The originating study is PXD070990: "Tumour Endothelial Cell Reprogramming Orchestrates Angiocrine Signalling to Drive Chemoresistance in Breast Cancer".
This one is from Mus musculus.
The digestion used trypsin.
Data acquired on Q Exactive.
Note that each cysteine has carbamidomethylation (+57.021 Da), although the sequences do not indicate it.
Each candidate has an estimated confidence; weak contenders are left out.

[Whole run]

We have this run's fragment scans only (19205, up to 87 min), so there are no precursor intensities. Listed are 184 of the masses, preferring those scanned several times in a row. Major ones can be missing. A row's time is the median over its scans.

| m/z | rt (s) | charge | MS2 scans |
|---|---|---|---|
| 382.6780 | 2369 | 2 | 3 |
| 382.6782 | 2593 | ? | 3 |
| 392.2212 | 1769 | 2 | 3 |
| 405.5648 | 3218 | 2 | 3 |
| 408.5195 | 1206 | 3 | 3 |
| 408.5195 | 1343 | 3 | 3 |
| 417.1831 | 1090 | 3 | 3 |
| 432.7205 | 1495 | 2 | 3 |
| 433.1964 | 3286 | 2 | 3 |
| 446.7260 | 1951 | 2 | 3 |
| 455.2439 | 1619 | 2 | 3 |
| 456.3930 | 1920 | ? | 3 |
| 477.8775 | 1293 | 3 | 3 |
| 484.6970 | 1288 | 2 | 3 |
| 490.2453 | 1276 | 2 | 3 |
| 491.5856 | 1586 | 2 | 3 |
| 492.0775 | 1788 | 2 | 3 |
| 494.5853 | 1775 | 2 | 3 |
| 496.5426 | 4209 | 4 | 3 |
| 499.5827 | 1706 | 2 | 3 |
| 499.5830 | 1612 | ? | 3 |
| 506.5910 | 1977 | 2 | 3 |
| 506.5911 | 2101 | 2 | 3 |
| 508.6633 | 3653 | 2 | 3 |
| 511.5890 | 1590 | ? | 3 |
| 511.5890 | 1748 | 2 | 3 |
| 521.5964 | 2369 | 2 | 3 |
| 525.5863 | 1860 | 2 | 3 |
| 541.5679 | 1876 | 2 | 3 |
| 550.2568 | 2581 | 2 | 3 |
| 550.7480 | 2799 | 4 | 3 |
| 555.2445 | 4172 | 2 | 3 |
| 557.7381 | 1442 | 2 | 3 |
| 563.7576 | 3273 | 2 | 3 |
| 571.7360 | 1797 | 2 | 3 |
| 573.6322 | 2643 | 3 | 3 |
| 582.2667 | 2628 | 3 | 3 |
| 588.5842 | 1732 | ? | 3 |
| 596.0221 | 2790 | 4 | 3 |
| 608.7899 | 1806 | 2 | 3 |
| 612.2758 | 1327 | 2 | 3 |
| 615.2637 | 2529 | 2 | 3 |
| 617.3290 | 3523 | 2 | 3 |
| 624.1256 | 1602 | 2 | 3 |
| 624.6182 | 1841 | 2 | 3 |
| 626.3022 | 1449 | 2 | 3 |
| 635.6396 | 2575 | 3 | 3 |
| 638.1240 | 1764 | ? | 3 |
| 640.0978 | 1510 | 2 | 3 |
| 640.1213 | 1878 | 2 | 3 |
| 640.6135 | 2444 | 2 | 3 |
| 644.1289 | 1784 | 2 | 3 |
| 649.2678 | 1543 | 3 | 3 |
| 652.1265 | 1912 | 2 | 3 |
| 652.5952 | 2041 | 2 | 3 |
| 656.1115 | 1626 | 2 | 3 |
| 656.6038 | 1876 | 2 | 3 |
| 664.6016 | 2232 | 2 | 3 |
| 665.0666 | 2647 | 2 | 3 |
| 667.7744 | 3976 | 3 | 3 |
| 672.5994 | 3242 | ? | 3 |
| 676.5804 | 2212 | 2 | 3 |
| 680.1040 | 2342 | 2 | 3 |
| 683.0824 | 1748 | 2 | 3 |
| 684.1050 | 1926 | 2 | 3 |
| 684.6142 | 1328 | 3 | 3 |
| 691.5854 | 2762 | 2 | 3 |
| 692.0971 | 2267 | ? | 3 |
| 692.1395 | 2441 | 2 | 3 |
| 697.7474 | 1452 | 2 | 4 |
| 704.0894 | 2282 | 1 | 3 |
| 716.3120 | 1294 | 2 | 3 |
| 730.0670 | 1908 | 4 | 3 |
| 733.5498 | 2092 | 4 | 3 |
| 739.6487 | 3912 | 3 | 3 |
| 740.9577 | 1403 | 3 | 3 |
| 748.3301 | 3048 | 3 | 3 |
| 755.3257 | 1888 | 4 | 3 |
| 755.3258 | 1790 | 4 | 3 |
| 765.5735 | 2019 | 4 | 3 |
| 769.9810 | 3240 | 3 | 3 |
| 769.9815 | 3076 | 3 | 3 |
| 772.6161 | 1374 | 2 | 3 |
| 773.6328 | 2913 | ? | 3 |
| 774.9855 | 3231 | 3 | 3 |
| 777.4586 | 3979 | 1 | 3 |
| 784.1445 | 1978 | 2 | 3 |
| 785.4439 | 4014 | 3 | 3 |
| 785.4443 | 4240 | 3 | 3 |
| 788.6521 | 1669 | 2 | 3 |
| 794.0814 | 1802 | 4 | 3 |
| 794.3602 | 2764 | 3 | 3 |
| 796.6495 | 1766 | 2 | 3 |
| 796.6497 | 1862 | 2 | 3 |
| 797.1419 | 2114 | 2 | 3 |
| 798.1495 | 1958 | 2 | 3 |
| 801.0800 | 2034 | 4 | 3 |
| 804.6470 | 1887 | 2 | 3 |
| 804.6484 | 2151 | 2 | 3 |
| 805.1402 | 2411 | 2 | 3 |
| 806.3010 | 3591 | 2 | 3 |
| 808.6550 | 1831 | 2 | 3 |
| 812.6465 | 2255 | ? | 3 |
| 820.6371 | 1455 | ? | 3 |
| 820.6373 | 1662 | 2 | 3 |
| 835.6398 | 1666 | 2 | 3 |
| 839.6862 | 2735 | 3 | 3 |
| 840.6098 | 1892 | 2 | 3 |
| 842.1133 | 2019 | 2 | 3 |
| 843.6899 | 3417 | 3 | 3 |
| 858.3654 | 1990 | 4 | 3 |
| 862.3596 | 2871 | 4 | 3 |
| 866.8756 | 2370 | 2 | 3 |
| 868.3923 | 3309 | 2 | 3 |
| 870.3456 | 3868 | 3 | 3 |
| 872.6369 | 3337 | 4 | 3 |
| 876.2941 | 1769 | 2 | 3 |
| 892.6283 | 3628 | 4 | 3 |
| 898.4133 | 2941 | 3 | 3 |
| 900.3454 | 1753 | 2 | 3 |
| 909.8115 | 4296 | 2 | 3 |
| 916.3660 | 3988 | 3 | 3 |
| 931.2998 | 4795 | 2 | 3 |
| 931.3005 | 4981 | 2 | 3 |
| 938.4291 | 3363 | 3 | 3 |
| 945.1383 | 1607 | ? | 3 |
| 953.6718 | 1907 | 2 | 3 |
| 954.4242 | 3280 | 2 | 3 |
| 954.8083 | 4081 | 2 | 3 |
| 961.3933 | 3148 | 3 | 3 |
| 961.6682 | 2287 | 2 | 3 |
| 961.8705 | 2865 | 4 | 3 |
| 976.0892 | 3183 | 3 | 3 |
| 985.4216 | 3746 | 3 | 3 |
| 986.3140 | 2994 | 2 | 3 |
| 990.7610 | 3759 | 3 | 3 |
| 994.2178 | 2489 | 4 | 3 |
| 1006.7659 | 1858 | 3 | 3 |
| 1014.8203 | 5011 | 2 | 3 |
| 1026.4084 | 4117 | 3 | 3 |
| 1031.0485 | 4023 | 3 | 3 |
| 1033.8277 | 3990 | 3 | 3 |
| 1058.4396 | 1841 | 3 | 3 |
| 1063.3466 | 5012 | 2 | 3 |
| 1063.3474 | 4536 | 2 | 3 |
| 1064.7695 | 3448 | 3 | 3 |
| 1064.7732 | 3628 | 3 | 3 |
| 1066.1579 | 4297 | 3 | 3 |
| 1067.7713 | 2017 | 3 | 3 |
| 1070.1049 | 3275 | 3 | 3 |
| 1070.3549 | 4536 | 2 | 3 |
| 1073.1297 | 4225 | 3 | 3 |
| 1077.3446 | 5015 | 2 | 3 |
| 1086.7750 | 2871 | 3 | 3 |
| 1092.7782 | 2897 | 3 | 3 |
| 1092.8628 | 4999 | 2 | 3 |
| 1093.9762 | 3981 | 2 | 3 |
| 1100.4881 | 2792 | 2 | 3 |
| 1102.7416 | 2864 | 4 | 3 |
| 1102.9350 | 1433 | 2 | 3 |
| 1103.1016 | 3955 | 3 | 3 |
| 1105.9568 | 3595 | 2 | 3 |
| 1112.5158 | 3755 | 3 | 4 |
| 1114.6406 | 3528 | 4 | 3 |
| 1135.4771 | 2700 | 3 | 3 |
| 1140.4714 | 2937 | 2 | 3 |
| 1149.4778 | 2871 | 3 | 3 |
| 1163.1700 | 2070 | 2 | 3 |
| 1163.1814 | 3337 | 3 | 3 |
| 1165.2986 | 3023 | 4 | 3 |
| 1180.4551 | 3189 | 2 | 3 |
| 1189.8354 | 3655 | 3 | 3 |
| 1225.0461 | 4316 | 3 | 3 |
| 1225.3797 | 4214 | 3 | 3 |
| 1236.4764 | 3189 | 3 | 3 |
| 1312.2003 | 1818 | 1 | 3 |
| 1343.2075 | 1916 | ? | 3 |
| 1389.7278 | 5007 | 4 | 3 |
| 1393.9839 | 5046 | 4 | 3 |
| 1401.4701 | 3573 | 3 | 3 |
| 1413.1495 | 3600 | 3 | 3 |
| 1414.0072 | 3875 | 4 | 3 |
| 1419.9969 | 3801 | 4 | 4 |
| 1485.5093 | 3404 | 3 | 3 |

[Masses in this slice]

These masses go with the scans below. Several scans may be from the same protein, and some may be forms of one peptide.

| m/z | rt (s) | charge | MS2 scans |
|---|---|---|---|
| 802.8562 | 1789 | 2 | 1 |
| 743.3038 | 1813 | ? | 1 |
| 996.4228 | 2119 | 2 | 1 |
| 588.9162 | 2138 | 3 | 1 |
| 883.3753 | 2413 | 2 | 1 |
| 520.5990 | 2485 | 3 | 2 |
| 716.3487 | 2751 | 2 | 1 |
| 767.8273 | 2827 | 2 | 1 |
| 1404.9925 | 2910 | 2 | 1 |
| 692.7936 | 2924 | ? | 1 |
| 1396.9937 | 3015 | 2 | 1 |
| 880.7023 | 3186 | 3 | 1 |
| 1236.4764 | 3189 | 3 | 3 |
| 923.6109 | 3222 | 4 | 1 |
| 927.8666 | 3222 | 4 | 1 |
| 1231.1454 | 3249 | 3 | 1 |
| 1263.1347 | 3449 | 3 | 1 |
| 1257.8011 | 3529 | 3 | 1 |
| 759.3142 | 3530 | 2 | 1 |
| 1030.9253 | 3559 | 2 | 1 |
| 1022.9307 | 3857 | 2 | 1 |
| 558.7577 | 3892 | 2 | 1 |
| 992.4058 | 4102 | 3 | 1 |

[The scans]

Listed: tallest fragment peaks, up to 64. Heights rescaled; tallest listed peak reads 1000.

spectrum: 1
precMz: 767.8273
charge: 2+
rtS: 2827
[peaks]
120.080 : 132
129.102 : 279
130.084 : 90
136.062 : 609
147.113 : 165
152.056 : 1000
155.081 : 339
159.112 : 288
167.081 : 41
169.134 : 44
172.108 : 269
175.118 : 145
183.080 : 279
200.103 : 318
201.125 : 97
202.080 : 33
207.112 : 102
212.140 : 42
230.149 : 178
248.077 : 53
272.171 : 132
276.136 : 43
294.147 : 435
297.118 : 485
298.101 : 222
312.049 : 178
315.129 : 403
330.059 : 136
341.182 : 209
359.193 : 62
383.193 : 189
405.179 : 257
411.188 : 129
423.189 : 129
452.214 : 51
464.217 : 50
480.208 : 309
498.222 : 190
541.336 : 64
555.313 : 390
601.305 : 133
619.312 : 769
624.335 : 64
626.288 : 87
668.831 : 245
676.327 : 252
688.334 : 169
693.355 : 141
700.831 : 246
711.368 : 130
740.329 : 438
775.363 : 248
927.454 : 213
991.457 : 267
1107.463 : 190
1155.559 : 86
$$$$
Fragment ions: 147.113 = y1 +K, 294.147 = y2 +M[Oxidation], 423.189 = y3 +E, 619.312 = y5 +PV, 200.103 = b2 +QA, 315.129 = b3 +D, 129.102 = y1-H2O, 130.084 = y1-NH3, 230.149 = y2-CH4SO, 276.136 = y2-H2O, 359.193 = y3-CH4SO, 405.179 = y3-H2O, 555.313 = y5-CH4SO, 601.305 = y5-H2O, 688.334 = y6-H3PO4, 775.363 = y7-H3PO4, 183.080 = b2-NH3, 297.118 = b3-H2O, 298.101 = b3-NH3, 411.188 = b4-NH3, 498.222 = b5-NH3, 172.108 = a2, 201.125 = int. LS, 120.080 = Imm-F
Putative peptide: QADLSFSS[Phospho]PVEM[Oxidation]K - 0.90; else QADLSFS[Phospho]SPVEM[Oxidation]K - 0.05

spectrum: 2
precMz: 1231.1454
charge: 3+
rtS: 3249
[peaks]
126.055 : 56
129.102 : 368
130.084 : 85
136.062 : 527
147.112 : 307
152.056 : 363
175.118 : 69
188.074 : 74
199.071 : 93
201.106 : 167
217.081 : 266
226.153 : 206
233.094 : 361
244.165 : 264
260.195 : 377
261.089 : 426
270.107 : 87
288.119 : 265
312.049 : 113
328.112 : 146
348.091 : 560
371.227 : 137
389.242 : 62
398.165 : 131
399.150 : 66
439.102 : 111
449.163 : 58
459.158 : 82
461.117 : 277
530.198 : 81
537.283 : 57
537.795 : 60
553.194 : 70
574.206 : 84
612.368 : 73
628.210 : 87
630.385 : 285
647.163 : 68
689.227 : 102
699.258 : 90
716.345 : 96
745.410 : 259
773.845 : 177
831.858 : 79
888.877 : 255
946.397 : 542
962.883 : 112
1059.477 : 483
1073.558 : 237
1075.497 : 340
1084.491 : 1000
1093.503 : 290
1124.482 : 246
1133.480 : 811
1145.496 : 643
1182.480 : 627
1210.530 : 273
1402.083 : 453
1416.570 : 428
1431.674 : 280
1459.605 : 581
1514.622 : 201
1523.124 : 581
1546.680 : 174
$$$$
Fragment ions: 147.112 = y1 +K, 260.195 = y2 +L, 389.242 = y3 +E, 630.385 = y5 +QL, 745.410 = y6 +D, 1073.558 = y9 +RGD, 537.283 = y9²⁺, 1431.674 = y12 +NED, 716.345 = y12²⁺, 1546.680 = y13 +D, 773.845 = y13²⁺, 888.877 = y15²⁺ +DD, 946.397 = y16²⁺ +D, 1059.477 = y18²⁺ +LL, 1145.496 = y20²⁺ +GD, 261.089 = b2 +ME, 129.102 = y1-H2O, 130.084 = y1-NH3, 371.227 = y3-H2O, 612.368 = y5-H2O, 1402.083 = y25-H3PO4²⁺, 1459.605 = y26-H3PO4²⁺, 459.158 = b4-H2O, 530.198 = b5-H2O, 233.094 = a2, 270.107 = int. SEA-H2O, 288.119 = int. SEA, 461.117 = int. DDDD
Putative peptide: MESEAGADDS[Phospho]AEEGDLLDDDDNEDRGDDQLELK - 0.90

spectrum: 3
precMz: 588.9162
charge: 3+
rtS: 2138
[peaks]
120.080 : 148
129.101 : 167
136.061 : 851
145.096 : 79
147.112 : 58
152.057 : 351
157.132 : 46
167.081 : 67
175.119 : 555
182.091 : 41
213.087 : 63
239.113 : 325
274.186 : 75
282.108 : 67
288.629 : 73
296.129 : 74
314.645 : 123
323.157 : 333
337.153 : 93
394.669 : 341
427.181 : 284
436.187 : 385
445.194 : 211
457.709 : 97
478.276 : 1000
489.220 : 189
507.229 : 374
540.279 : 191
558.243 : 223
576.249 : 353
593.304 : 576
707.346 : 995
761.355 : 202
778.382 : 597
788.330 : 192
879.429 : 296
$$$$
Fragment ions: 175.119 = y1 +R, 274.186 = y2 +V, 478.276 = y4 +GF, 593.304 = y5 +D, 707.346 = y6 +N, 778.382 = y7 +A, 879.429 = y8 +T, 239.113 = b2 +HT, 507.229 = b5 +GPN, 761.355 = y7-NH3, 489.220 = b5-H2O, 576.249 = b6-H3PO4, 288.629 = b6-H3PO4²⁺, 337.153 = b7-H3PO4²⁺, 788.330 = b8-H3PO4, 394.669 = b8-H3PO4²⁺, 445.194 = b9-H3PO4²⁺, 213.087 = int. PD, 120.080 = Imm-F
Putative peptide: HTGPNS[Phospho]PDTANDGFVR - 0.99

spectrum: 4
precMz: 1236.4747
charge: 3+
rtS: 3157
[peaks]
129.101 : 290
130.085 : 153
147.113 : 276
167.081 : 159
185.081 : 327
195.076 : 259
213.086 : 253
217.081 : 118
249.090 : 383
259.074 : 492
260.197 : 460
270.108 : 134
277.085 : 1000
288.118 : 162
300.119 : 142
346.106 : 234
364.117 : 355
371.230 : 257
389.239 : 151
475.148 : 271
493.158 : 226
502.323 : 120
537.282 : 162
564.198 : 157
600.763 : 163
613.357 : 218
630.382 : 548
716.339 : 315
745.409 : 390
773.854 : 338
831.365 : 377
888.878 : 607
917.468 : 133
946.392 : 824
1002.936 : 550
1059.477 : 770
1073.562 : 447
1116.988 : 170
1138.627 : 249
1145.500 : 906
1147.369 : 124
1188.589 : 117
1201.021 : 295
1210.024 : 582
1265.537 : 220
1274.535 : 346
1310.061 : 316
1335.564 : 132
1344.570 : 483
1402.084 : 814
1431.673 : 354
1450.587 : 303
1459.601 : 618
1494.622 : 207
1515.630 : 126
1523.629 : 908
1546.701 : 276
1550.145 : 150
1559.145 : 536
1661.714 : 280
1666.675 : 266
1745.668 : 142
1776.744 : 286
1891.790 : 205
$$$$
Against scan 2, this peptide measures about 15.99 Da heavier. Recurring here: scan 2's y12, y12²⁺, y13, y13²⁺, y15²⁺, y16²⁺, y18²⁺ and y20²⁺. Moved by the same mass: that scan's b2 to 277.085.
Fragment ions: 147.113 = y1 +K, 260.197 = y2 +L, 389.239 = y3 +E, 502.323 = y4 +L, 630.382 = y5 +Q, 745.409 = y6 +D, 1073.562 = y9 +RGD, 537.282 = y9²⁺, 1188.589 = y10 +D, 1431.673 = y12 +NE, 716.339 = y12²⁺, 1546.701 = y13 +D, 773.854 = y13²⁺, 1661.714 = y14 +D, 831.365 = y14²⁺, 1776.744 = y15 +D, 888.878 = y15²⁺, 1891.790 = y16 +D, 946.392 = y16²⁺, 1002.936 = y17²⁺ +L, 1059.477 = y18²⁺ +L, 1116.988 = y19²⁺ +D, 1145.500 = y20²⁺ +G, 1210.024 = y21²⁺ +E, 1274.535 = y22²⁺ +E, 1310.061 = y23²⁺ +A, 277.085 = b2 +M[Oxidation]E, 364.117 = b3 +S, 493.158 = b4 +E, 564.198 = b5 +A, 129.101 = y1-H2O, 130.085 = y1-NH3, 371.230 = y3-H2O, 613.357 = y5-NH3, 1201.021 = y21-H2O²⁺, 1265.537 = y22-H2O²⁺, 1344.570 = y24-H3PO4²⁺, 1402.084 = y25-H3PO4²⁺, 1459.601 = y26-H3PO4²⁺, 1523.629 = y28-H3PO4²⁺, 1559.145 = y29-H3PO4²⁺, 213.086 = b2-CH4SO, 259.074 = b2-H2O, 300.119 = b3-CH4SO, 346.106 = b3-H2O, 475.148 = b4-H2O, 249.090 = a2, 217.081 = int. ES, 270.108 = int. SEA-H2O, 288.118 = int. SEA
Putative peptide: M[Oxidation]ESEAGADDS[Phospho]AEEGDLLDDDDNEDRGDDQLELK - 0.99

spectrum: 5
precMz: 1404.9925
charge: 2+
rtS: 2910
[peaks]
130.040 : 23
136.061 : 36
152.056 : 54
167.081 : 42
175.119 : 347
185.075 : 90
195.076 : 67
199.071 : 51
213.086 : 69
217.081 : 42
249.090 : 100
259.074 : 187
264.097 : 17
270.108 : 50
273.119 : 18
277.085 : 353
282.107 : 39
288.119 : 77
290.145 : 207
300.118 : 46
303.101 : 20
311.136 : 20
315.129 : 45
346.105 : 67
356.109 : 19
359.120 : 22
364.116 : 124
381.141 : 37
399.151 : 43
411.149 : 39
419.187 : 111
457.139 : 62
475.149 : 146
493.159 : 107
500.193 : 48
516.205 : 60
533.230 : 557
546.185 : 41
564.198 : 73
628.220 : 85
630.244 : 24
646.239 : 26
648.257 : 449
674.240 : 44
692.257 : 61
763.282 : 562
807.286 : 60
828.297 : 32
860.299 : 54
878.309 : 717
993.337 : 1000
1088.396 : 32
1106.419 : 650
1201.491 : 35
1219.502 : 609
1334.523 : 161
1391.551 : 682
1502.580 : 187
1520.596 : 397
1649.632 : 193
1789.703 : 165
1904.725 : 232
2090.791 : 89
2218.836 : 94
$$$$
Compared with scan 4, this peptide measures about 898.43 Da lighter. Shared peaks include that scan's b2, b3, b4 and b5. Moved by the same mass: that scan's y12 to 533.230 (y4 here), y13 to 648.257 (y5 here), y14 to 763.282 (y6 here), y15 to 878.309 (y7 here), y16 to 993.337 (y8 here).
Fragment ions: 175.119 = y1 +R, 290.145 = y2 +D, 419.187 = y3 +E, 533.230 = y4 +N, 648.257 = y5 +D, 763.282 = y6 +D, 878.309 = y7 +D, 993.337 = y8 +D, 1106.419 = y9 +L, 1219.502 = y10 +L, 1334.523 = y11 +D, 1391.551 = y12 +G, 1520.596 = y13 +E, 1649.632 = y14 +E, 277.085 = b2 +M[Oxidation]E, 364.116 = b3 +S, 493.159 = b4 +E, 564.198 = b5 +A, 692.257 = b7 +GA, 807.286 = b8 +D, 273.119 = y2-NH3, 516.205 = y4-NH3, 630.244 = y5-H2O, 860.299 = y7-H2O, 1201.491 = y10-H2O, 1502.580 = y13-H2O, 1789.703 = y16-H3PO4, 1904.725 = y17-H3PO4, 2090.791 = y19-H3PO4, 2218.836 = y21-H3PO4, 213.086 = b2-CH4SO, 259.074 = b2-H2O, 300.118 = b3-CH4SO, 346.105 = b3-H2O, 475.149 = b4-H2O, 546.185 = b5-H2O, 674.240 = b7-H2O, 249.090 = a2, 199.071 = int. ES-H2O, 217.081 = int. ES, 270.108 = int. SEA-H2O, 288.119 = int. SEA, 315.129 = int. AGAD, 359.120 = int. DNE
Putative peptide: M[Oxidation]ESEAGADDS[Phospho]AEEGDLLDDDDNEDR - 0.99

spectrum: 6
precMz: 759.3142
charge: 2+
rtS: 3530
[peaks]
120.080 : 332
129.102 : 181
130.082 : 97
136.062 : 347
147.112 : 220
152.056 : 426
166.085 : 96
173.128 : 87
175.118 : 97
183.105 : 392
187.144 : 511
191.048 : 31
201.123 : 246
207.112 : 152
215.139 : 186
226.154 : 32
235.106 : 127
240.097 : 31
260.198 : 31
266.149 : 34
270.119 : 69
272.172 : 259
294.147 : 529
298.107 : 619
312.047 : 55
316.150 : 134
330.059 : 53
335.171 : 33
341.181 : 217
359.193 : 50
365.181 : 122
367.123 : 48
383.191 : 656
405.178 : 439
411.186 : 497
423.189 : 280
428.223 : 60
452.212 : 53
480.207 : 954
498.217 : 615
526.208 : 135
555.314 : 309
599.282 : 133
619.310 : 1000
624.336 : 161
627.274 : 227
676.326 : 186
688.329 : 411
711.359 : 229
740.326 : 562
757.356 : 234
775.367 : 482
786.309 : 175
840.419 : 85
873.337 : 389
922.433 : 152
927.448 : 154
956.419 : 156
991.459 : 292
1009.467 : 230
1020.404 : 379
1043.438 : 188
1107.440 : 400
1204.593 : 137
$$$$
Compared with scan 1, this peptide measures about 17.03 Da lighter. Recurring here: scan 1's y1, y2, y3 and y5.
Fragment ions: 147.112 = y1 +K, 294.147 = y2 +M[Oxidation], 423.189 = y3 +E, 619.310 = y5 +PV, 786.309 = y6 +S[Phospho], 873.337 = y7 +S, 1020.404 = y8 +F, 1107.440 = y9 +S, 411.186 = b4, 498.217 = b5 +S, 129.102 = y1-H2O, 359.193 = y3-CH4SO, 405.178 = y3-H2O, 555.314 = y5-CH4SO, 688.329 = y6-H3PO4, 775.367 = y7-H3PO4, 922.433 = y8-H3PO4, 1009.467 = y9-H3PO4, 1043.438 = y9-CH4SO, 480.207 = b5-H2O, 627.274 = b6-H2O, 383.191 = a4, 173.128 = int. LS-CO, 201.123 = int. LS, 207.112 = int. SF-CO, 235.106 = int. SF, 316.150 = int. DLS, 120.080 = Imm-F
Putative peptide: [Gln->pyro-Glu]-QADLSFSS[Phospho]PVEM[Oxidation]K - 0.99

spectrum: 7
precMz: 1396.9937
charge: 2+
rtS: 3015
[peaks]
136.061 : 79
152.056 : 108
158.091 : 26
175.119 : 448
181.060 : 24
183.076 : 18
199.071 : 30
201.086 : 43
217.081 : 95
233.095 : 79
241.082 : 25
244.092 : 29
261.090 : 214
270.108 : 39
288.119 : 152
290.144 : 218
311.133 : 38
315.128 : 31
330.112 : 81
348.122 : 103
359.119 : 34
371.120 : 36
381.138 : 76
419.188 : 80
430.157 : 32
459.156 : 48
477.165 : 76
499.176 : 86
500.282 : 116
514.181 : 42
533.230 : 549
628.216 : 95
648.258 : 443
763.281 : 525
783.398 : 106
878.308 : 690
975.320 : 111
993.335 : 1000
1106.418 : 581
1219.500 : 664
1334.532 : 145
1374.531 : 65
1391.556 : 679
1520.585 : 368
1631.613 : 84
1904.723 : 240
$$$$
Relative to scan 5, the neutral mass is about 16.00 Da lighter. The peaks in common include scan 5's y6, y7, y8, y9, y10, y11, y12 and y13. Moved by the same mass: that scan's b2 to 261.090, b3 to 348.122, b4 to 477.165.
Fragment ions: 175.119 = y1 +R, 290.144 = y2 +D, 419.188 = y3 +E, 533.230 = y4 +N, 648.258 = y5 +D, 763.281 = y6 +D, 878.308 = y7 +D, 993.335 = y8 +D, 1106.418 = y9 +L, 1219.500 = y10 +L, 1334.532 = y11 +D, 1391.556 = y12 +G, 1520.585 = y13 +E, 261.090 = b2 +ME, 348.122 = b3 +S, 477.165 = b4 +E, 158.091 = y1-NH3, 1374.531 = y12-NH3, 1631.613 = y14-H2O, 1904.723 = y17-H3PO4, 330.112 = b3-H2O, 459.156 = b4-H2O, 233.095 = a2, 183.076 = int. EA-H2O, 199.071 = int. ES-H2O, 201.086 = int. EA, 217.081 = int. ES, 244.092 = int. NE, 270.108 = int. SEA-H2O, 288.119 = int. SEA, 315.128 = int. AGAD, 359.119 = int. DNE
Putative peptide: MESEAGADDS[Phospho]AEEGDLLDDDDNEDR - 0.99

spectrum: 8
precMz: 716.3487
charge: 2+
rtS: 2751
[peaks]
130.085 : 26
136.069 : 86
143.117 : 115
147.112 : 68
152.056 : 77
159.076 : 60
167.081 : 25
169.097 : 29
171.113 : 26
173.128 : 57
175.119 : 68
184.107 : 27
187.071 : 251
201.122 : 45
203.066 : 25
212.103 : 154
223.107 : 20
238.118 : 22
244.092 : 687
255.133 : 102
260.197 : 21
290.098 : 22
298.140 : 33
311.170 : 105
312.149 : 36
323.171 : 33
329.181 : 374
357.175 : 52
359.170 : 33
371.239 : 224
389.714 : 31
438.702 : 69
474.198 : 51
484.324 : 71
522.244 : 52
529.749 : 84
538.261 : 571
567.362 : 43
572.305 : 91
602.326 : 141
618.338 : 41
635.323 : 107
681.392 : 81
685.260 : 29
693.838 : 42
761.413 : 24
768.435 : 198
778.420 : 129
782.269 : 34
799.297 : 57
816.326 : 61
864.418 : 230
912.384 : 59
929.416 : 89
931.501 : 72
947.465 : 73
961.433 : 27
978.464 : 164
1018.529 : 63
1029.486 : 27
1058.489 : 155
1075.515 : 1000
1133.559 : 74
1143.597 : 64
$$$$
Fragment ions: 147.112 = y1 +K, 260.197 = y2 +I, 602.326 = y5 +NNN, 864.418 = y7 +FD, 978.464 = y8 +N, 1075.515 = y9 +P, 538.261 = y9²⁺, 187.071 = b2 +GE, 244.092 = b3 +G, 357.175 = b4 +L, 130.085 = y1-NH3, 961.433 = y8-NH3, 1058.489 = y9-NH3, 529.749 = y9-NH3²⁺, 159.076 = a2, 329.181 = a4, 143.117 = int. GL-CO, 171.113 = int. GL, 184.107 = int. PN-CO, 212.103 = int. PN, 359.170 = int. PNF, 474.198 = int. PNFD
Putative peptide: GEGLPNFDNNNIK - 0.98

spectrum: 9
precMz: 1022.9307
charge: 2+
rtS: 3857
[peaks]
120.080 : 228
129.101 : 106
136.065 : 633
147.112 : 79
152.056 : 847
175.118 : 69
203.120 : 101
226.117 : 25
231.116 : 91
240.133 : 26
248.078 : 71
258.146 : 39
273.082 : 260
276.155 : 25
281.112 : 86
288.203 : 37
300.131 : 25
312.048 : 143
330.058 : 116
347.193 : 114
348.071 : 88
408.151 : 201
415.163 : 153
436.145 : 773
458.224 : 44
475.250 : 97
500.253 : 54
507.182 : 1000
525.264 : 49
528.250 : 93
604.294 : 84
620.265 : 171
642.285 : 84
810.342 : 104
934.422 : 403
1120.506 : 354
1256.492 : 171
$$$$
Fragment ions: 147.112 = y1 +K, 276.155 = y2 +E, 347.193 = y3 +A, 475.250 = y4 +Q, 604.294 = y5 +E, 934.422 = y8 +GCL, 1120.506 = y9 +W, 231.116 = b2 +MV, 129.101 = y1-H2O, 258.146 = y2-H2O, 458.224 = y4-NH3, 415.163 = b4-H3PO4, 528.250 = b5-H3PO4, 642.285 = b6-H3PO4, 203.120 = a2, 300.131 = int. NNA
Putative peptide: MVS[Phospho]DINNAWGCLEQAEK - 0.99

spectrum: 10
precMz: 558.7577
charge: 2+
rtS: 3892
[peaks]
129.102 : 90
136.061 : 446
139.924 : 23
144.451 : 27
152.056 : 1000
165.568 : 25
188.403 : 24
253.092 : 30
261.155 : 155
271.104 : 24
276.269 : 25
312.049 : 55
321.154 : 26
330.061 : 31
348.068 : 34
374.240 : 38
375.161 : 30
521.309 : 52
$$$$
Fragment ions: 261.155 = y2 +NK, 374.240 = y3 +I, 521.309 = y4 +F, 129.102 = y1-H2O
Putative peptide: T[Phospho]QATNFINK - 0.75; else TQAT[Phospho]NFINK - 0.10

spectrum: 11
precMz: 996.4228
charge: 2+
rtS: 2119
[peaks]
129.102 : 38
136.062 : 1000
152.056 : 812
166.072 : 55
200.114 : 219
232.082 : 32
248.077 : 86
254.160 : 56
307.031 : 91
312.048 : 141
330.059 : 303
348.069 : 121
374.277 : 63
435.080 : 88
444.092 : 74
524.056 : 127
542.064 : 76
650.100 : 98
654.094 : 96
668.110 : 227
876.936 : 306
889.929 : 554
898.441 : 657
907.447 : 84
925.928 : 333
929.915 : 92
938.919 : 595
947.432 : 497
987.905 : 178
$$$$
Fragment ions: nothing assigned
Putative peptide: not identified

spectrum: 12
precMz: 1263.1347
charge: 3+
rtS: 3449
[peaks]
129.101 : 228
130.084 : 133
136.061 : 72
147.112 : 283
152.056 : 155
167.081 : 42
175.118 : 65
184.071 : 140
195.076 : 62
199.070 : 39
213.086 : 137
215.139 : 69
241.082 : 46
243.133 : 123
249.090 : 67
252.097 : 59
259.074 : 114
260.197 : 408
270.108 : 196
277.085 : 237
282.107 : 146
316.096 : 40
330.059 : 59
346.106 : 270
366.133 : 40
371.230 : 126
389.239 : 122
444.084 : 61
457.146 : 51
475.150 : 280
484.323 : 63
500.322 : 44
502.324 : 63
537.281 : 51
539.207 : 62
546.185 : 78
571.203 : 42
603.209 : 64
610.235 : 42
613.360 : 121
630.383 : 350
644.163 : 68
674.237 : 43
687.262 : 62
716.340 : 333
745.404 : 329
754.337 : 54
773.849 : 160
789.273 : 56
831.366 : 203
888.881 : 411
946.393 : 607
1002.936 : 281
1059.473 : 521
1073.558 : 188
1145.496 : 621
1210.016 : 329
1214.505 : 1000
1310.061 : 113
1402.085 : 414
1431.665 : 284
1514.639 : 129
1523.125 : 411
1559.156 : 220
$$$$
Against scan 4, this peptide measures about 79.98 Da heavier. Recurring here: that scan's y14²⁺, y15²⁺, y16²⁺, y17²⁺, y18²⁺, y20²⁺, y21²⁺ and y23²⁺. Moved by the same mass: scan 4's b5 to 644.163.
Fragment ions: 147.112 = y1 +K, 260.197 = y2 +L, 389.239 = y3 +E, 502.324 = y4 +L, 630.383 = y5 +Q, 745.404 = y6 +D, 1073.558 = y9 +RGD, 537.281 = y9²⁺, 1431.665 = y12 +NED, 716.340 = y12²⁺, 773.849 = y13²⁺ +D, 831.366 = y14²⁺ +D, 888.881 = y15²⁺ +D, 946.393 = y16²⁺ +D, 1002.936 = y17²⁺ +L, 1059.473 = y18²⁺ +L, 1145.496 = y20²⁺ +GD, 1210.016 = y21²⁺ +E, 1310.061 = y23²⁺ +AE, 277.085 = b2 +M[Oxidation]E, 444.084 = b3 +S[Phospho], 644.163 = b5 +EA, 129.101 = y1-H2O, 130.084 = y1-NH3, 371.230 = y3-H2O, 613.360 = y5-NH3, 1402.085 = y25-H3PO4²⁺, 1559.156 = y29-H3PO4²⁺, 213.086 = b2-CH4SO, 259.074 = b2-H2O, 346.106 = b3-H3PO4, 475.150 = b4-H3PO4, 546.185 = b5-H3PO4, 603.209 = b6-H3PO4, 674.237 = b7-H3PO4, 789.273 = b8-H3PO4, 249.090 = a2, 215.139 = int. LE-CO, 243.133 = int. LE
Putative peptide: M[Oxidation]ES[Phospho]EAGADDS[Phospho]AEEGDLLDDDDNEDRGDDQLELK - 0.99

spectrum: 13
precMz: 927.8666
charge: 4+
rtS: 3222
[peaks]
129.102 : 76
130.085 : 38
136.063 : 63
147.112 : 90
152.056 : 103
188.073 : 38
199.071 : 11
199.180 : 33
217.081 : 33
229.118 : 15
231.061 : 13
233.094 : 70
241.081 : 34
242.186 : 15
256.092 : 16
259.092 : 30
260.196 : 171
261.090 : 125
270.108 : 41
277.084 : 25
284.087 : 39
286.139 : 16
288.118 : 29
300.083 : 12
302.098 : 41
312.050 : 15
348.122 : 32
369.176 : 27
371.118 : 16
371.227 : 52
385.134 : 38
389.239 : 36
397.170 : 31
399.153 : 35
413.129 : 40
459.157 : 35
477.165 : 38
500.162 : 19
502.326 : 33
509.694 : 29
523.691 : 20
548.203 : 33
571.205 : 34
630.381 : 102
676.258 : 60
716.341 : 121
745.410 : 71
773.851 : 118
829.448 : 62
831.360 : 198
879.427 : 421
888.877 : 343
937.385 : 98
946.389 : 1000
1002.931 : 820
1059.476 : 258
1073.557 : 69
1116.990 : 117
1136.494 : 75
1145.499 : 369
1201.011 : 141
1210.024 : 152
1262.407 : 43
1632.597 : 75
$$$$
Fragment ions: 147.112 = y1 +K, 260.196 = y2 +L, 389.239 = y3 +E, 502.326 = y4 +L, 630.381 = y5 +Q, 745.410 = y6 +D, 1073.557 = y9 +RGD, 716.341 = y12²⁺ +NED, 773.851 = y13²⁺ +D, 831.360 = y14²⁺ +D, 888.877 = y15²⁺ +D, 946.389 = y16²⁺ +D, 1002.931 = y17²⁺ +L, 1059.476 = y18²⁺ +L, 1116.990 = y19²⁺ +D, 1145.499 = y20²⁺ +G, 1210.024 = y21²⁺ +E, 277.084 = b2 +M[Oxidation]E, 129.102 = y1-H2O, 130.085 = y1-NH3, 242.186 = y2-H2O, 371.227 = y3-H2O, 937.385 = y16-H2O²⁺, 1136.494 = y20-H2O²⁺, 1201.011 = y21-H2O²⁺, 229.118 = int. DL, 231.061 = int. DD, 241.081 = int. EE-H2O, 259.092 = int. EE, 270.108 = int. SAE-H2O, 286.139 = int. GDL, 288.118 = int. SAE, 302.098 = int. ADD
Putative peptide: M[Oxidation]ES[Phospho]EAGADDSAEEGDLLDDDDNEDRGDDQLELK isolated at M+1 - 0.60; else M[Oxidation]ESEAGADDS[Phospho]AEEGDLLDDDDNEDRGDDQLELK isolated at M+1 - 0.30

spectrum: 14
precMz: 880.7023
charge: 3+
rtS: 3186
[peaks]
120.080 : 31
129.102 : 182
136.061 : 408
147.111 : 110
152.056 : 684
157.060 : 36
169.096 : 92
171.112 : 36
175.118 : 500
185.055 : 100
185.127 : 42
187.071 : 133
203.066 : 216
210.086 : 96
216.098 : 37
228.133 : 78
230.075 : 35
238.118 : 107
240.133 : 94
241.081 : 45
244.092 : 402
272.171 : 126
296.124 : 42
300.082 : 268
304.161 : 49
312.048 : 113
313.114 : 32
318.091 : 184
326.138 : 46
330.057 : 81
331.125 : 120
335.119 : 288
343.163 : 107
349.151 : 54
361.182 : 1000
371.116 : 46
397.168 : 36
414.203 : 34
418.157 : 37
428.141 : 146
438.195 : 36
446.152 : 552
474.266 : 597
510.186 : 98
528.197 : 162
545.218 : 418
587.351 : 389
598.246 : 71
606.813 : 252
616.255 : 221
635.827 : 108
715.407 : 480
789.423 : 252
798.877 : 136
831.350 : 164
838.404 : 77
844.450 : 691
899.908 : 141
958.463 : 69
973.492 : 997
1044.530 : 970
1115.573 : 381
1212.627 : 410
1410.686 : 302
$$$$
Fragment ions: 175.118 = y1 +R, 304.161 = y2 +E, 361.182 = y3 +G, 474.266 = y4 +L, 587.351 = y5 +L, 715.407 = y6 +Q, 844.450 = y7 +E, 973.492 = y8 +E, 1044.530 = y9 +A, 1115.573 = y10 +A, 1212.627 = y11 +P, 606.813 = y11²⁺, 203.066 = b2 +DS, 318.091 = b3 +D, 446.152 = b4 +Q, 545.218 = b5 +V, 616.255 = b6 +A, 831.350 = b8 +QS, 1410.686 = y13-H3PO4, 798.877 = y15-H3PO4²⁺, 899.908 = y17-H3PO4²⁺, 185.055 = b2-H2O, 300.082 = b3-H2O, 428.141 = b4-H2O, 528.197 = b5-NH3, 598.246 = b6-H2O, 418.157 = a4, 169.096 = int. PA, 171.112 = int. VA, 187.071 = int. GE, 216.098 = int. QS, 228.133 = int. QV, 240.133 = int. PAA, 244.092 = int. DQ, 313.114 = int. SDQ-H2O, 331.125 = int. SDQ, 343.163 = int. DQV
Putative peptide: DSDQVAQSDGEES[Phospho]PAAEEQLLGER - 0.99

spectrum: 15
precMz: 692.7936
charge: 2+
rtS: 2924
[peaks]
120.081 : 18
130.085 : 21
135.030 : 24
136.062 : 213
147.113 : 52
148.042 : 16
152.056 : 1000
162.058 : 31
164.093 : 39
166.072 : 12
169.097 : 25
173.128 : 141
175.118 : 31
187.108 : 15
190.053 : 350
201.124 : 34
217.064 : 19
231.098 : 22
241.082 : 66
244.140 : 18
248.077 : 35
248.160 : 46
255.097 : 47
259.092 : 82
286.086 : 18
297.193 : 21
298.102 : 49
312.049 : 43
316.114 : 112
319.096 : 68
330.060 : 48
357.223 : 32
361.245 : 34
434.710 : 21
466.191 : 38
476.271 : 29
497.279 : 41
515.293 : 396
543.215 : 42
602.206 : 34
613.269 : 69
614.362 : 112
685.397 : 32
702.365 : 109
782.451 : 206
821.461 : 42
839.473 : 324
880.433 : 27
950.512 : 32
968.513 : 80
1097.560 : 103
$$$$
Fragment ions: 175.118 = y1 +R, 613.269 = y5, 880.433 = y8 +PAV, 190.053 = b1 +[Acetyl]-M[Oxidation], 319.096 = b2 +E, 602.206 = b5 +EGP, 244.140 = y2-H3PO4, 357.223 = y3-H3PO4, 515.293 = y5-H3PO4, 614.362 = y6-H3PO4, 685.397 = y7-H3PO4, 782.451 = y8-H3PO4, 839.473 = y9-H3PO4, 968.513 = y10-H3PO4, 1097.560 = y11-H3PO4, 255.097 = b2-CH4SO, 162.058 = a1, 169.097 = int. PA, 231.098 = int. EE-CO, 241.082 = int. EE-H2O, 259.092 = int. EE, 298.102 = int. EEG-H2O, 316.114 = int. EEG
Putative peptide: [Acetyl]-M[Oxidation]EEGPAVGTLS[Phospho]R - 0.98

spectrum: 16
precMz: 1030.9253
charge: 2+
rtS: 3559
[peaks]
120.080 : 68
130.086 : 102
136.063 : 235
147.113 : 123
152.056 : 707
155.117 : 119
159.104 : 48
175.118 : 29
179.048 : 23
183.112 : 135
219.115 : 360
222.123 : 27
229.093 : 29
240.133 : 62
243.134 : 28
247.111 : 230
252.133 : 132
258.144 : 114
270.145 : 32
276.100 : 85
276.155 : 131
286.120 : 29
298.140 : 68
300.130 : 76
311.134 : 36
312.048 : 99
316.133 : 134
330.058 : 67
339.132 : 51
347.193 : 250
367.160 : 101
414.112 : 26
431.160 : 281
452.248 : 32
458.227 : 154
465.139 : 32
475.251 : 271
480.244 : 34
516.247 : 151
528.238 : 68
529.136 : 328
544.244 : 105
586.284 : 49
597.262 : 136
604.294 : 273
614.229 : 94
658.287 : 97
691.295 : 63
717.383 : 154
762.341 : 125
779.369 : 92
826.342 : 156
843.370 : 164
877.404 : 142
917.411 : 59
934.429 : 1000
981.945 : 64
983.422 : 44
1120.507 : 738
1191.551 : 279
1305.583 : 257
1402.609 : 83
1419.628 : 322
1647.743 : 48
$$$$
Against scan 9, this peptide measures about 15.99 Da heavier. Recurring here: that scan's y1, y2, y3, y4, y5, y8 and y9. Shifted by that mass: that scan's b2 to 247.111.
Fragment ions: 147.113 = y1 +K, 276.155 = y2 +E, 347.193 = y3 +A, 475.251 = y4 +Q, 604.294 = y5 +E, 717.383 = y6 +L, 877.404 = y7 +C, 934.429 = y8 +G, 1120.507 = y9 +W, 1191.551 = y10 +A, 1305.583 = y11 +N, 1419.628 = y12 +N, 1647.743 = y14 +DI, 247.111 = b2 +M[Oxidation]V, 414.112 = b3 +S[Phospho], 529.136 = b4 +D, 130.086 = y1-NH3, 258.144 = y2-H2O, 458.227 = y4-NH3, 586.284 = y5-H2O, 917.411 = y8-NH3, 1402.609 = y12-NH3, 183.112 = b2-CH4SO, 316.133 = b3-H3PO4, 431.160 = b4-H3PO4, 465.139 = b4-CH4SO, 544.244 = b5-H3PO4, 658.287 = b6-H3PO4, 843.370 = b8-H3PO4, 219.115 = a2, 981.945 = prec-H3PO4²⁺, 229.093 = int. NN, 243.134 = int. LE, 300.130 = int. NNA
Putative peptide: M[Oxidation]VS[Phospho]DINNAWGCLEQAEK - 0.99

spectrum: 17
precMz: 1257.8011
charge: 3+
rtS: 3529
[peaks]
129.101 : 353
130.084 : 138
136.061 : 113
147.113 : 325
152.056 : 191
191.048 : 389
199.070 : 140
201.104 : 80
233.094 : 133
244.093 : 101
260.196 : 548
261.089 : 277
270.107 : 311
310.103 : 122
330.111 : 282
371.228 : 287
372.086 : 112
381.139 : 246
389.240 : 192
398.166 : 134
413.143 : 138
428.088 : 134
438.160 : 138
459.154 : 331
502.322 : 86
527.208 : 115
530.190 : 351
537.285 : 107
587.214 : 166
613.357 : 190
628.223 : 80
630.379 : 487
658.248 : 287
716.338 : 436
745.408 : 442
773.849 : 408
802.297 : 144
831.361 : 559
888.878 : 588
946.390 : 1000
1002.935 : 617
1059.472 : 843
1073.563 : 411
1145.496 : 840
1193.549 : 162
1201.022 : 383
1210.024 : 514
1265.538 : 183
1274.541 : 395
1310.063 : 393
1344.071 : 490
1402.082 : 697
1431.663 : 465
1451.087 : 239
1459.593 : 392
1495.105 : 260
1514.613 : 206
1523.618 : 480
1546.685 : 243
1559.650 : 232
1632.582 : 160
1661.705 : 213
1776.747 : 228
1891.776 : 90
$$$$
Compared with scan 2, the neutral mass is about 79.97 Da heavier. The peaks in common include scan 2's y12, y12²⁺, y13, y13²⁺, y15²⁺, y16²⁺, y18²⁺ and y20²⁺.
Fragment ions: 147.113 = y1 +K, 260.196 = y2 +L, 389.240 = y3 +E, 502.322 = y4 +L, 630.379 = y5 +Q, 745.408 = y6 +D, 1073.563 = y9 +RGD, 537.285 = y9²⁺, 1431.663 = y12 +NED, 716.338 = y12²⁺, 1546.685 = y13 +D, 773.849 = y13²⁺, 1661.705 = y14 +D, 831.361 = y14²⁺, 1776.747 = y15 +D, 888.878 = y15²⁺, 1891.776 = y16 +D, 946.390 = y16²⁺, 1002.935 = y17²⁺ +L, 1059.472 = y18²⁺ +L, 1145.496 = y20²⁺ +GD, 1210.024 = y21²⁺ +E, 1274.541 = y22²⁺ +E, 1310.063 = y23²⁺ +A, 1451.087 = y25²⁺ +DS[Phospho], 261.089 = b2 +ME, 428.088 = b3 +S[Phospho], 129.101 = y1-H2O, 371.228 = y3-H2O, 613.357 = y5-NH3, 1201.022 = y21-H2O²⁺, 1265.538 = y22-H2O²⁺, 1402.082 = y25-H3PO4²⁺, 1459.593 = y26-H3PO4²⁺, 1495.105 = y27-H3PO4²⁺, 1523.618 = y28-H3PO4²⁺, 330.111 = b3-H3PO4, 459.154 = b4-H3PO4, 530.190 = b5-H3PO4, 587.214 = b6-H3PO4, 658.248 = b7-H3PO4, 233.094 = a2, 244.093 = int. NE
Putative peptide: MES[Phospho]EAGADDS[Phospho]AEEGDLLDDDDNEDRGDDQLELK - 0.99

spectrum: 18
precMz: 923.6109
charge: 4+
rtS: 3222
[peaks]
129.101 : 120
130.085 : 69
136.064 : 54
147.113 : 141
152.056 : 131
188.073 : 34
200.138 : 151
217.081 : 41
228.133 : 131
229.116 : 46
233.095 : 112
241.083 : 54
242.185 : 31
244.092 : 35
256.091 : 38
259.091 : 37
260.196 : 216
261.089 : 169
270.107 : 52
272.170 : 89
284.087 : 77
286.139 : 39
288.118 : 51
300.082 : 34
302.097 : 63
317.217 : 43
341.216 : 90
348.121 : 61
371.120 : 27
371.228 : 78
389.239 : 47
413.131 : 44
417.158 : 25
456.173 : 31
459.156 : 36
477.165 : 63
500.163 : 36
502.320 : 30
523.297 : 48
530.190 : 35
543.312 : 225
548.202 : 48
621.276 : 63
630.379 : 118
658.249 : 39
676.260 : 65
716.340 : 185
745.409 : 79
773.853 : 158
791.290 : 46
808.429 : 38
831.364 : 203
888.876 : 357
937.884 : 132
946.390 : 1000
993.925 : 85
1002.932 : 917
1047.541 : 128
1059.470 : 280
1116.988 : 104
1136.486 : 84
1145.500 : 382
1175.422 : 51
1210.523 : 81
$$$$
Same neutral mass as scan 2, in a different charge state and at about the same time. Shared peaks include scan 2's y5, y6, y12²⁺, y13²⁺, y15²⁺, y16²⁺, y18²⁺ and y20²⁺.
Fragment ions: 147.113 = y1 +K, 260.196 = y2 +L, 389.239 = y3 +E, 502.320 = y4 +L, 630.379 = y5 +Q, 745.409 = y6 +D, 716.340 = y12²⁺, 773.853 = y13²⁺ +D, 831.364 = y14²⁺ +D, 888.876 = y15²⁺ +D, 946.390 = y16²⁺ +D, 1002.932 = y17²⁺ +L, 1059.470 = y18²⁺ +L, 1116.988 = y19²⁺ +D, 1145.500 = y20²⁺ +G, 261.089 = b2 +ME, 348.121 = b3 +S, 477.165 = b4 +E, 548.202 = b5 +A, 676.260 = b7 +GA, 791.290 = b8 +D, 129.101 = y1-H2O, 130.085 = y1-NH3, 242.185 = y2-H2O, 371.228 = y3-H2O, 937.884 = y16-NH3²⁺, 993.925 = y17-H2O²⁺, 1136.486 = y20-H2O²⁺, 459.156 = b4-H2O, 530.190 = b5-H2O, 658.249 = b7-H2O, 1175.422 = b12-H3PO4, 233.095 = a2, 217.081 = int. ES, 229.116 = int. DL, 241.083 = int. EE-H2O, 244.092 = int. NE, 259.091 = int. EE, 270.107 = int. SEA-H2O, 286.139 = int. GDL, 288.118 = int. SEA, 302.097 = int. ADD, 417.158 = int. ESEA
Putative peptide: MESEAGADDS[Phospho]AEEGDLLDDDDNEDRGDDQLELK - 0.99

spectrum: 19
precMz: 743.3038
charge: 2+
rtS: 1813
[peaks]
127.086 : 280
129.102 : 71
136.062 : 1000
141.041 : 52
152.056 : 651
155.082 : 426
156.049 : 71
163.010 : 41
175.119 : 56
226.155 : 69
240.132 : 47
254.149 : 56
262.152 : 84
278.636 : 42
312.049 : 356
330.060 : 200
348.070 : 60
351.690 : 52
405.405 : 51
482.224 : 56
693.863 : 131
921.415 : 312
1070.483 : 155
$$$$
Fragment ions: 175.119 = y1 +R, 262.152 = y2 +S, 921.415 = y8, 155.082 = b2 +GP, 254.149 = b3 +V, 127.086 = a2, 226.155 = a3
Putative peptide: GPVSGS[Phospho]PDSM[Oxidation]NVSR - 0.75; else GPVS[Phospho]GSPDSM[Oxidation]NVSR - 0.15

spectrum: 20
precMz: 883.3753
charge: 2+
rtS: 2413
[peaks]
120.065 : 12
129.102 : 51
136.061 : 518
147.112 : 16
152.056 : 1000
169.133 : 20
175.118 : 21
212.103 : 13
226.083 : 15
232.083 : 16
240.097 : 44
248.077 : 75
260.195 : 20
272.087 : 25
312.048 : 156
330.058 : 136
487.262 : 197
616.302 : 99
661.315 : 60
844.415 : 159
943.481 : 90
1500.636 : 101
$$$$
Fragment ions: nothing assigned
Putative peptide: not identified

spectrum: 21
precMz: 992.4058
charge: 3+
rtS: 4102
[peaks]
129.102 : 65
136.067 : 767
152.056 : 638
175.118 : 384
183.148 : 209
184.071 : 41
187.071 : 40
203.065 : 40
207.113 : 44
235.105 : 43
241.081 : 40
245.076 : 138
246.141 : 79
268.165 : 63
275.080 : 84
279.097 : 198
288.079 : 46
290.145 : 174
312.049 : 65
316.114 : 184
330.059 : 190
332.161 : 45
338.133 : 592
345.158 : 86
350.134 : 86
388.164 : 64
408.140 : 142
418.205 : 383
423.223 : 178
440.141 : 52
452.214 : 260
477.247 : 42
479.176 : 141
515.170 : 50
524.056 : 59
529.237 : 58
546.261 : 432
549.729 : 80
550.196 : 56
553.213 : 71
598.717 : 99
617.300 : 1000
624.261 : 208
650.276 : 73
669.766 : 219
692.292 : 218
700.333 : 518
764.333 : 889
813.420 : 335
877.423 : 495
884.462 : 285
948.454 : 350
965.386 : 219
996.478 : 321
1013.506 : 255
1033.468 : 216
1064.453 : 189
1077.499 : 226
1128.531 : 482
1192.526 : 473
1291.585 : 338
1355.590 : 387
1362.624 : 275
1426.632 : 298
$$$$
Fragment ions: 175.118 = y1 +R, 290.145 = y2 +D, 418.205 = y3 +Q, 546.261 = y4 +Q, 617.300 = y5 +A, 764.333 = y6 +M[Oxidation], 877.423 = y7 +I, 948.454 = y8 +A, 1077.499 = y9 +E, 1192.526 = y10 +D, 1355.590 = y11 +Y, 1426.632 = y12 +A, 241.081 = b2 +[Gln->pyro-Glu]-QE, 338.133 = b3 +P, 529.237 = y4-NH3, 700.333 = y6-CH4SO, 813.420 = y7-CH4SO, 884.462 = y8-CH4SO, 1013.506 = y9-CH4SO, 1128.531 = y10-CH4SO, 1291.585 = y11-CH4SO, 1362.624 = y12-CH4SO, 692.292 = b7-H3PO4, 965.386 = b10-H3PO4, 1064.453 = b11-H3PO4, 187.071 = int. EG, 203.065 = int. DS, 245.076 = int. DE, 268.165 = int. PLG, 275.080 = int. NC, 279.097 = int. YD, 316.114 = int. DEA, 332.161 = int. AIM[Oxidation], 345.158 = int. CLA, 350.134 = int. AYD, 388.164 = int. NCL, 408.140 = int. YDE, 479.176 = int. AYDE
Putative peptide: [Gln->pyro-Glu]-QEPLGS[Phospho]DSEGVNCLAYDEAIM[Oxidation]AQQDR - 0.75; else [Gln->pyro-Glu]-QEPLGSDS[Phospho]EGVNCLAYDEAIM[Oxidation]AQQDR - 0.25

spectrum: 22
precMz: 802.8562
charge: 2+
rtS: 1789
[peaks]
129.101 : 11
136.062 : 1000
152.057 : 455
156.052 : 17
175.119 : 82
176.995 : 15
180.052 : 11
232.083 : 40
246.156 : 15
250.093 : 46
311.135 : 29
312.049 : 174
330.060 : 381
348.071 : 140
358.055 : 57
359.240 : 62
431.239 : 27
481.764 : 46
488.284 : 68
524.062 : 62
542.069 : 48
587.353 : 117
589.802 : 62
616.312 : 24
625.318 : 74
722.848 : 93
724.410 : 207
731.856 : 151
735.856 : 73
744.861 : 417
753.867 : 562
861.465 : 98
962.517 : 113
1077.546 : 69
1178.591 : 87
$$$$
Fragment ions: 175.119 = y1 +R, 246.156 = y2 +A, 359.240 = y3 +L, 488.284 = y4 +E, 587.353 = y5 +V, 724.410 = y6 +H, 861.465 = y7 +H, 431.239 = y7²⁺, 962.517 = y8 +T, 481.764 = y8²⁺, 1077.546 = y9 +D, 1178.591 = y10 +T, 589.802 = y10²⁺, 625.318 = y11²⁺ +A, 616.312 = y11-H2O²⁺, 753.867 = prec-H3PO4²⁺
Putative peptide: S[Phospho]TSATDTHHVELAR - 0.60; else STS[Phospho]ATDTHHVELAR - 0.25; else ST[Phospho]SATDTHHVELAR - 0.10

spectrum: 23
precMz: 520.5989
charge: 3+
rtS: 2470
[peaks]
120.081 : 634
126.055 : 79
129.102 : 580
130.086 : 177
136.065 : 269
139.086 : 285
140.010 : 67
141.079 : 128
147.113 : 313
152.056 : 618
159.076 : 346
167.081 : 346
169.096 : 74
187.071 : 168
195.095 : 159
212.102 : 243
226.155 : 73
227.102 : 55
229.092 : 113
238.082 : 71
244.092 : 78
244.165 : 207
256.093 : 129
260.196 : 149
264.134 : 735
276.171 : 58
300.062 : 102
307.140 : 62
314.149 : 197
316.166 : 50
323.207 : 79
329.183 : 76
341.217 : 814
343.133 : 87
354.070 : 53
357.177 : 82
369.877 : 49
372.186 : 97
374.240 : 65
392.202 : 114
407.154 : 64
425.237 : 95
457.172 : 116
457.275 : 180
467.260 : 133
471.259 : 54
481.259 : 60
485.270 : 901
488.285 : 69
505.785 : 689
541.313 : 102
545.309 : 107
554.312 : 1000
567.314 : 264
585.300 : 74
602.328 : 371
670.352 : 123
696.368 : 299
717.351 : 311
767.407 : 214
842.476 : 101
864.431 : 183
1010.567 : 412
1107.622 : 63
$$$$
Relative to scan 8, this peptide measures about 128.09 Da heavier. Recurring here: that scan's y1, y2, y5 and y7. Shifted by that mass: that scan's b3 to 372.186 (b4 here), b4 to 485.270 (b5 here).
Fragment ions: 147.113 = y1 +K, 260.196 = y2 +I, 374.240 = y3 +N, 488.285 = y4 +N, 602.328 = y5 +N, 717.351 = y6 +D, 864.431 = y7 +F, 372.186 = b4, 485.270 = b5 +L, 696.368 = b7 +PN, 129.102 = y1-H2O, 130.086 = y1-NH3, 471.259 = y4-NH3, 585.300 = y5-NH3, 169.096 = b2-NH3, 467.260 = b5-H2O, 457.275 = a5, 244.092 = int. GEG, 343.133 = int. NNN, 357.177 = int. GEGL, 120.081 = Imm-F
Putative peptide: KGEGLPNFDNNNIK - 0.99

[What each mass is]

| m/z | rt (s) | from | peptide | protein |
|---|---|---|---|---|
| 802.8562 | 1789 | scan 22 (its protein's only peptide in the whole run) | S[Phospho]TSATDTHHVELAR (site uncertain) | Bckdk (rests on one peptide) |
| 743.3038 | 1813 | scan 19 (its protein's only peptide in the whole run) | GPVSGS[Phospho]PDSM[Oxidation]NVSR (site uncertain) | Ikbkb (rests on one peptide) |
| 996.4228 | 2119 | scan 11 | unassigned | - |
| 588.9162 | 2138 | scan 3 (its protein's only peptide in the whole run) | HTGPNS[Phospho]PDTANDGFVR | Hnrnph1 (or a close relative) (rests on one peptide) |
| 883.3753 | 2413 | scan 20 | unassigned | - |
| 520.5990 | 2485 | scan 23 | KGEGLPNFDNNNIK | Dnajb11 |
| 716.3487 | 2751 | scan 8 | GEGLPNFDNNNIK | Dnajb11 |
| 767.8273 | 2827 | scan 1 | QADLSFSS[Phospho]PVEM[Oxidation]K (site uncertain) | Hnrnpc |
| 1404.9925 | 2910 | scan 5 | M[Oxidation]ESEAGADDS[Phospho]AEEGDLLDDDDNEDR | Hnrnpc |
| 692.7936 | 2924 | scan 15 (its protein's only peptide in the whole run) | [Acetyl]-M[Oxidation]EEGPAVGTLS[Phospho]R | Bloc1s4 (rests on one peptide) |
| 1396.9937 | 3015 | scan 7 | MESEAGADDS[Phospho]AEEGDLLDDDDNEDR | Hnrnpc |
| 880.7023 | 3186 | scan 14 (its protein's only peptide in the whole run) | DSDQVAQSDGEES[Phospho]PAAEEQLLGER | Sec31a (rests on one peptide) |
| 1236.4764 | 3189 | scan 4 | M[Oxidation]ESEAGADDS[Phospho]AEEGDLLDDDDNEDRGDDQLELK | Hnrnpc |
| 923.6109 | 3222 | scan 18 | MESEAGADDS[Phospho]AEEGDLLDDDDNEDRGDDQLELK | Hnrnpc |
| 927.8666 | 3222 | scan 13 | M[Oxidation]ES[Phospho]EAGADDSAEEGDLLDDDDNEDRGDDQLELK isolated at M+1 (site uncertain) | Hnrnpc |
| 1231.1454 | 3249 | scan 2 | MESEAGADDS[Phospho]AEEGDLLDDDDNEDRGDDQLELK | Hnrnpc |
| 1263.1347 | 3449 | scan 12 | M[Oxidation]ES[Phospho]EAGADDS[Phospho]AEEGDLLDDDDNEDRGDDQLELK | Hnrnpc |
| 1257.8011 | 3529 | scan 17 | MES[Phospho]EAGADDS[Phospho]AEEGDLLDDDDNEDRGDDQLELK | Hnrnpc |
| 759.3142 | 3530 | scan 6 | [Gln->pyro-Glu]-QADLSFSS[Phospho]PVEM[Oxidation]K | Hnrnpc |
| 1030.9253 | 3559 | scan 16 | M[Oxidation]VS[Phospho]DINNAWGCLEQAEK | Actn1 |
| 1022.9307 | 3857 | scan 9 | MVS[Phospho]DINNAWGCLEQAEK | Actn1 |
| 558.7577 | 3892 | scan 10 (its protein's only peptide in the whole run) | T[Phospho]QATNFINK (site uncertain) | Scgb1b30 (rests on one peptide) |
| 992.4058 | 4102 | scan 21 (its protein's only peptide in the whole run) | [Gln->pyro-Glu]-QEPLGS[Phospho]DSEGVNCLAYDEAIM[Oxidation]AQQDR (site uncertain) | Otub1 (rests on one peptide) |

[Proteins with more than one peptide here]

- Scans 1, 2, 4, 5, 6, 7, 12, 13, 17 and 18: 3 peptides of Heterogeneous nuclear ribonucleoproteins C1/C2 (Hnrnpc, Q9Z204). These scans cover residues 225-237 and 259-291 of its 313 residues.
- Scans 8 and 23: 2 peptides of DnaJ homolog subfamily B member 11 (Dnajb11, Q99KV1). These scans cover residues 302-315 of its 358 residues.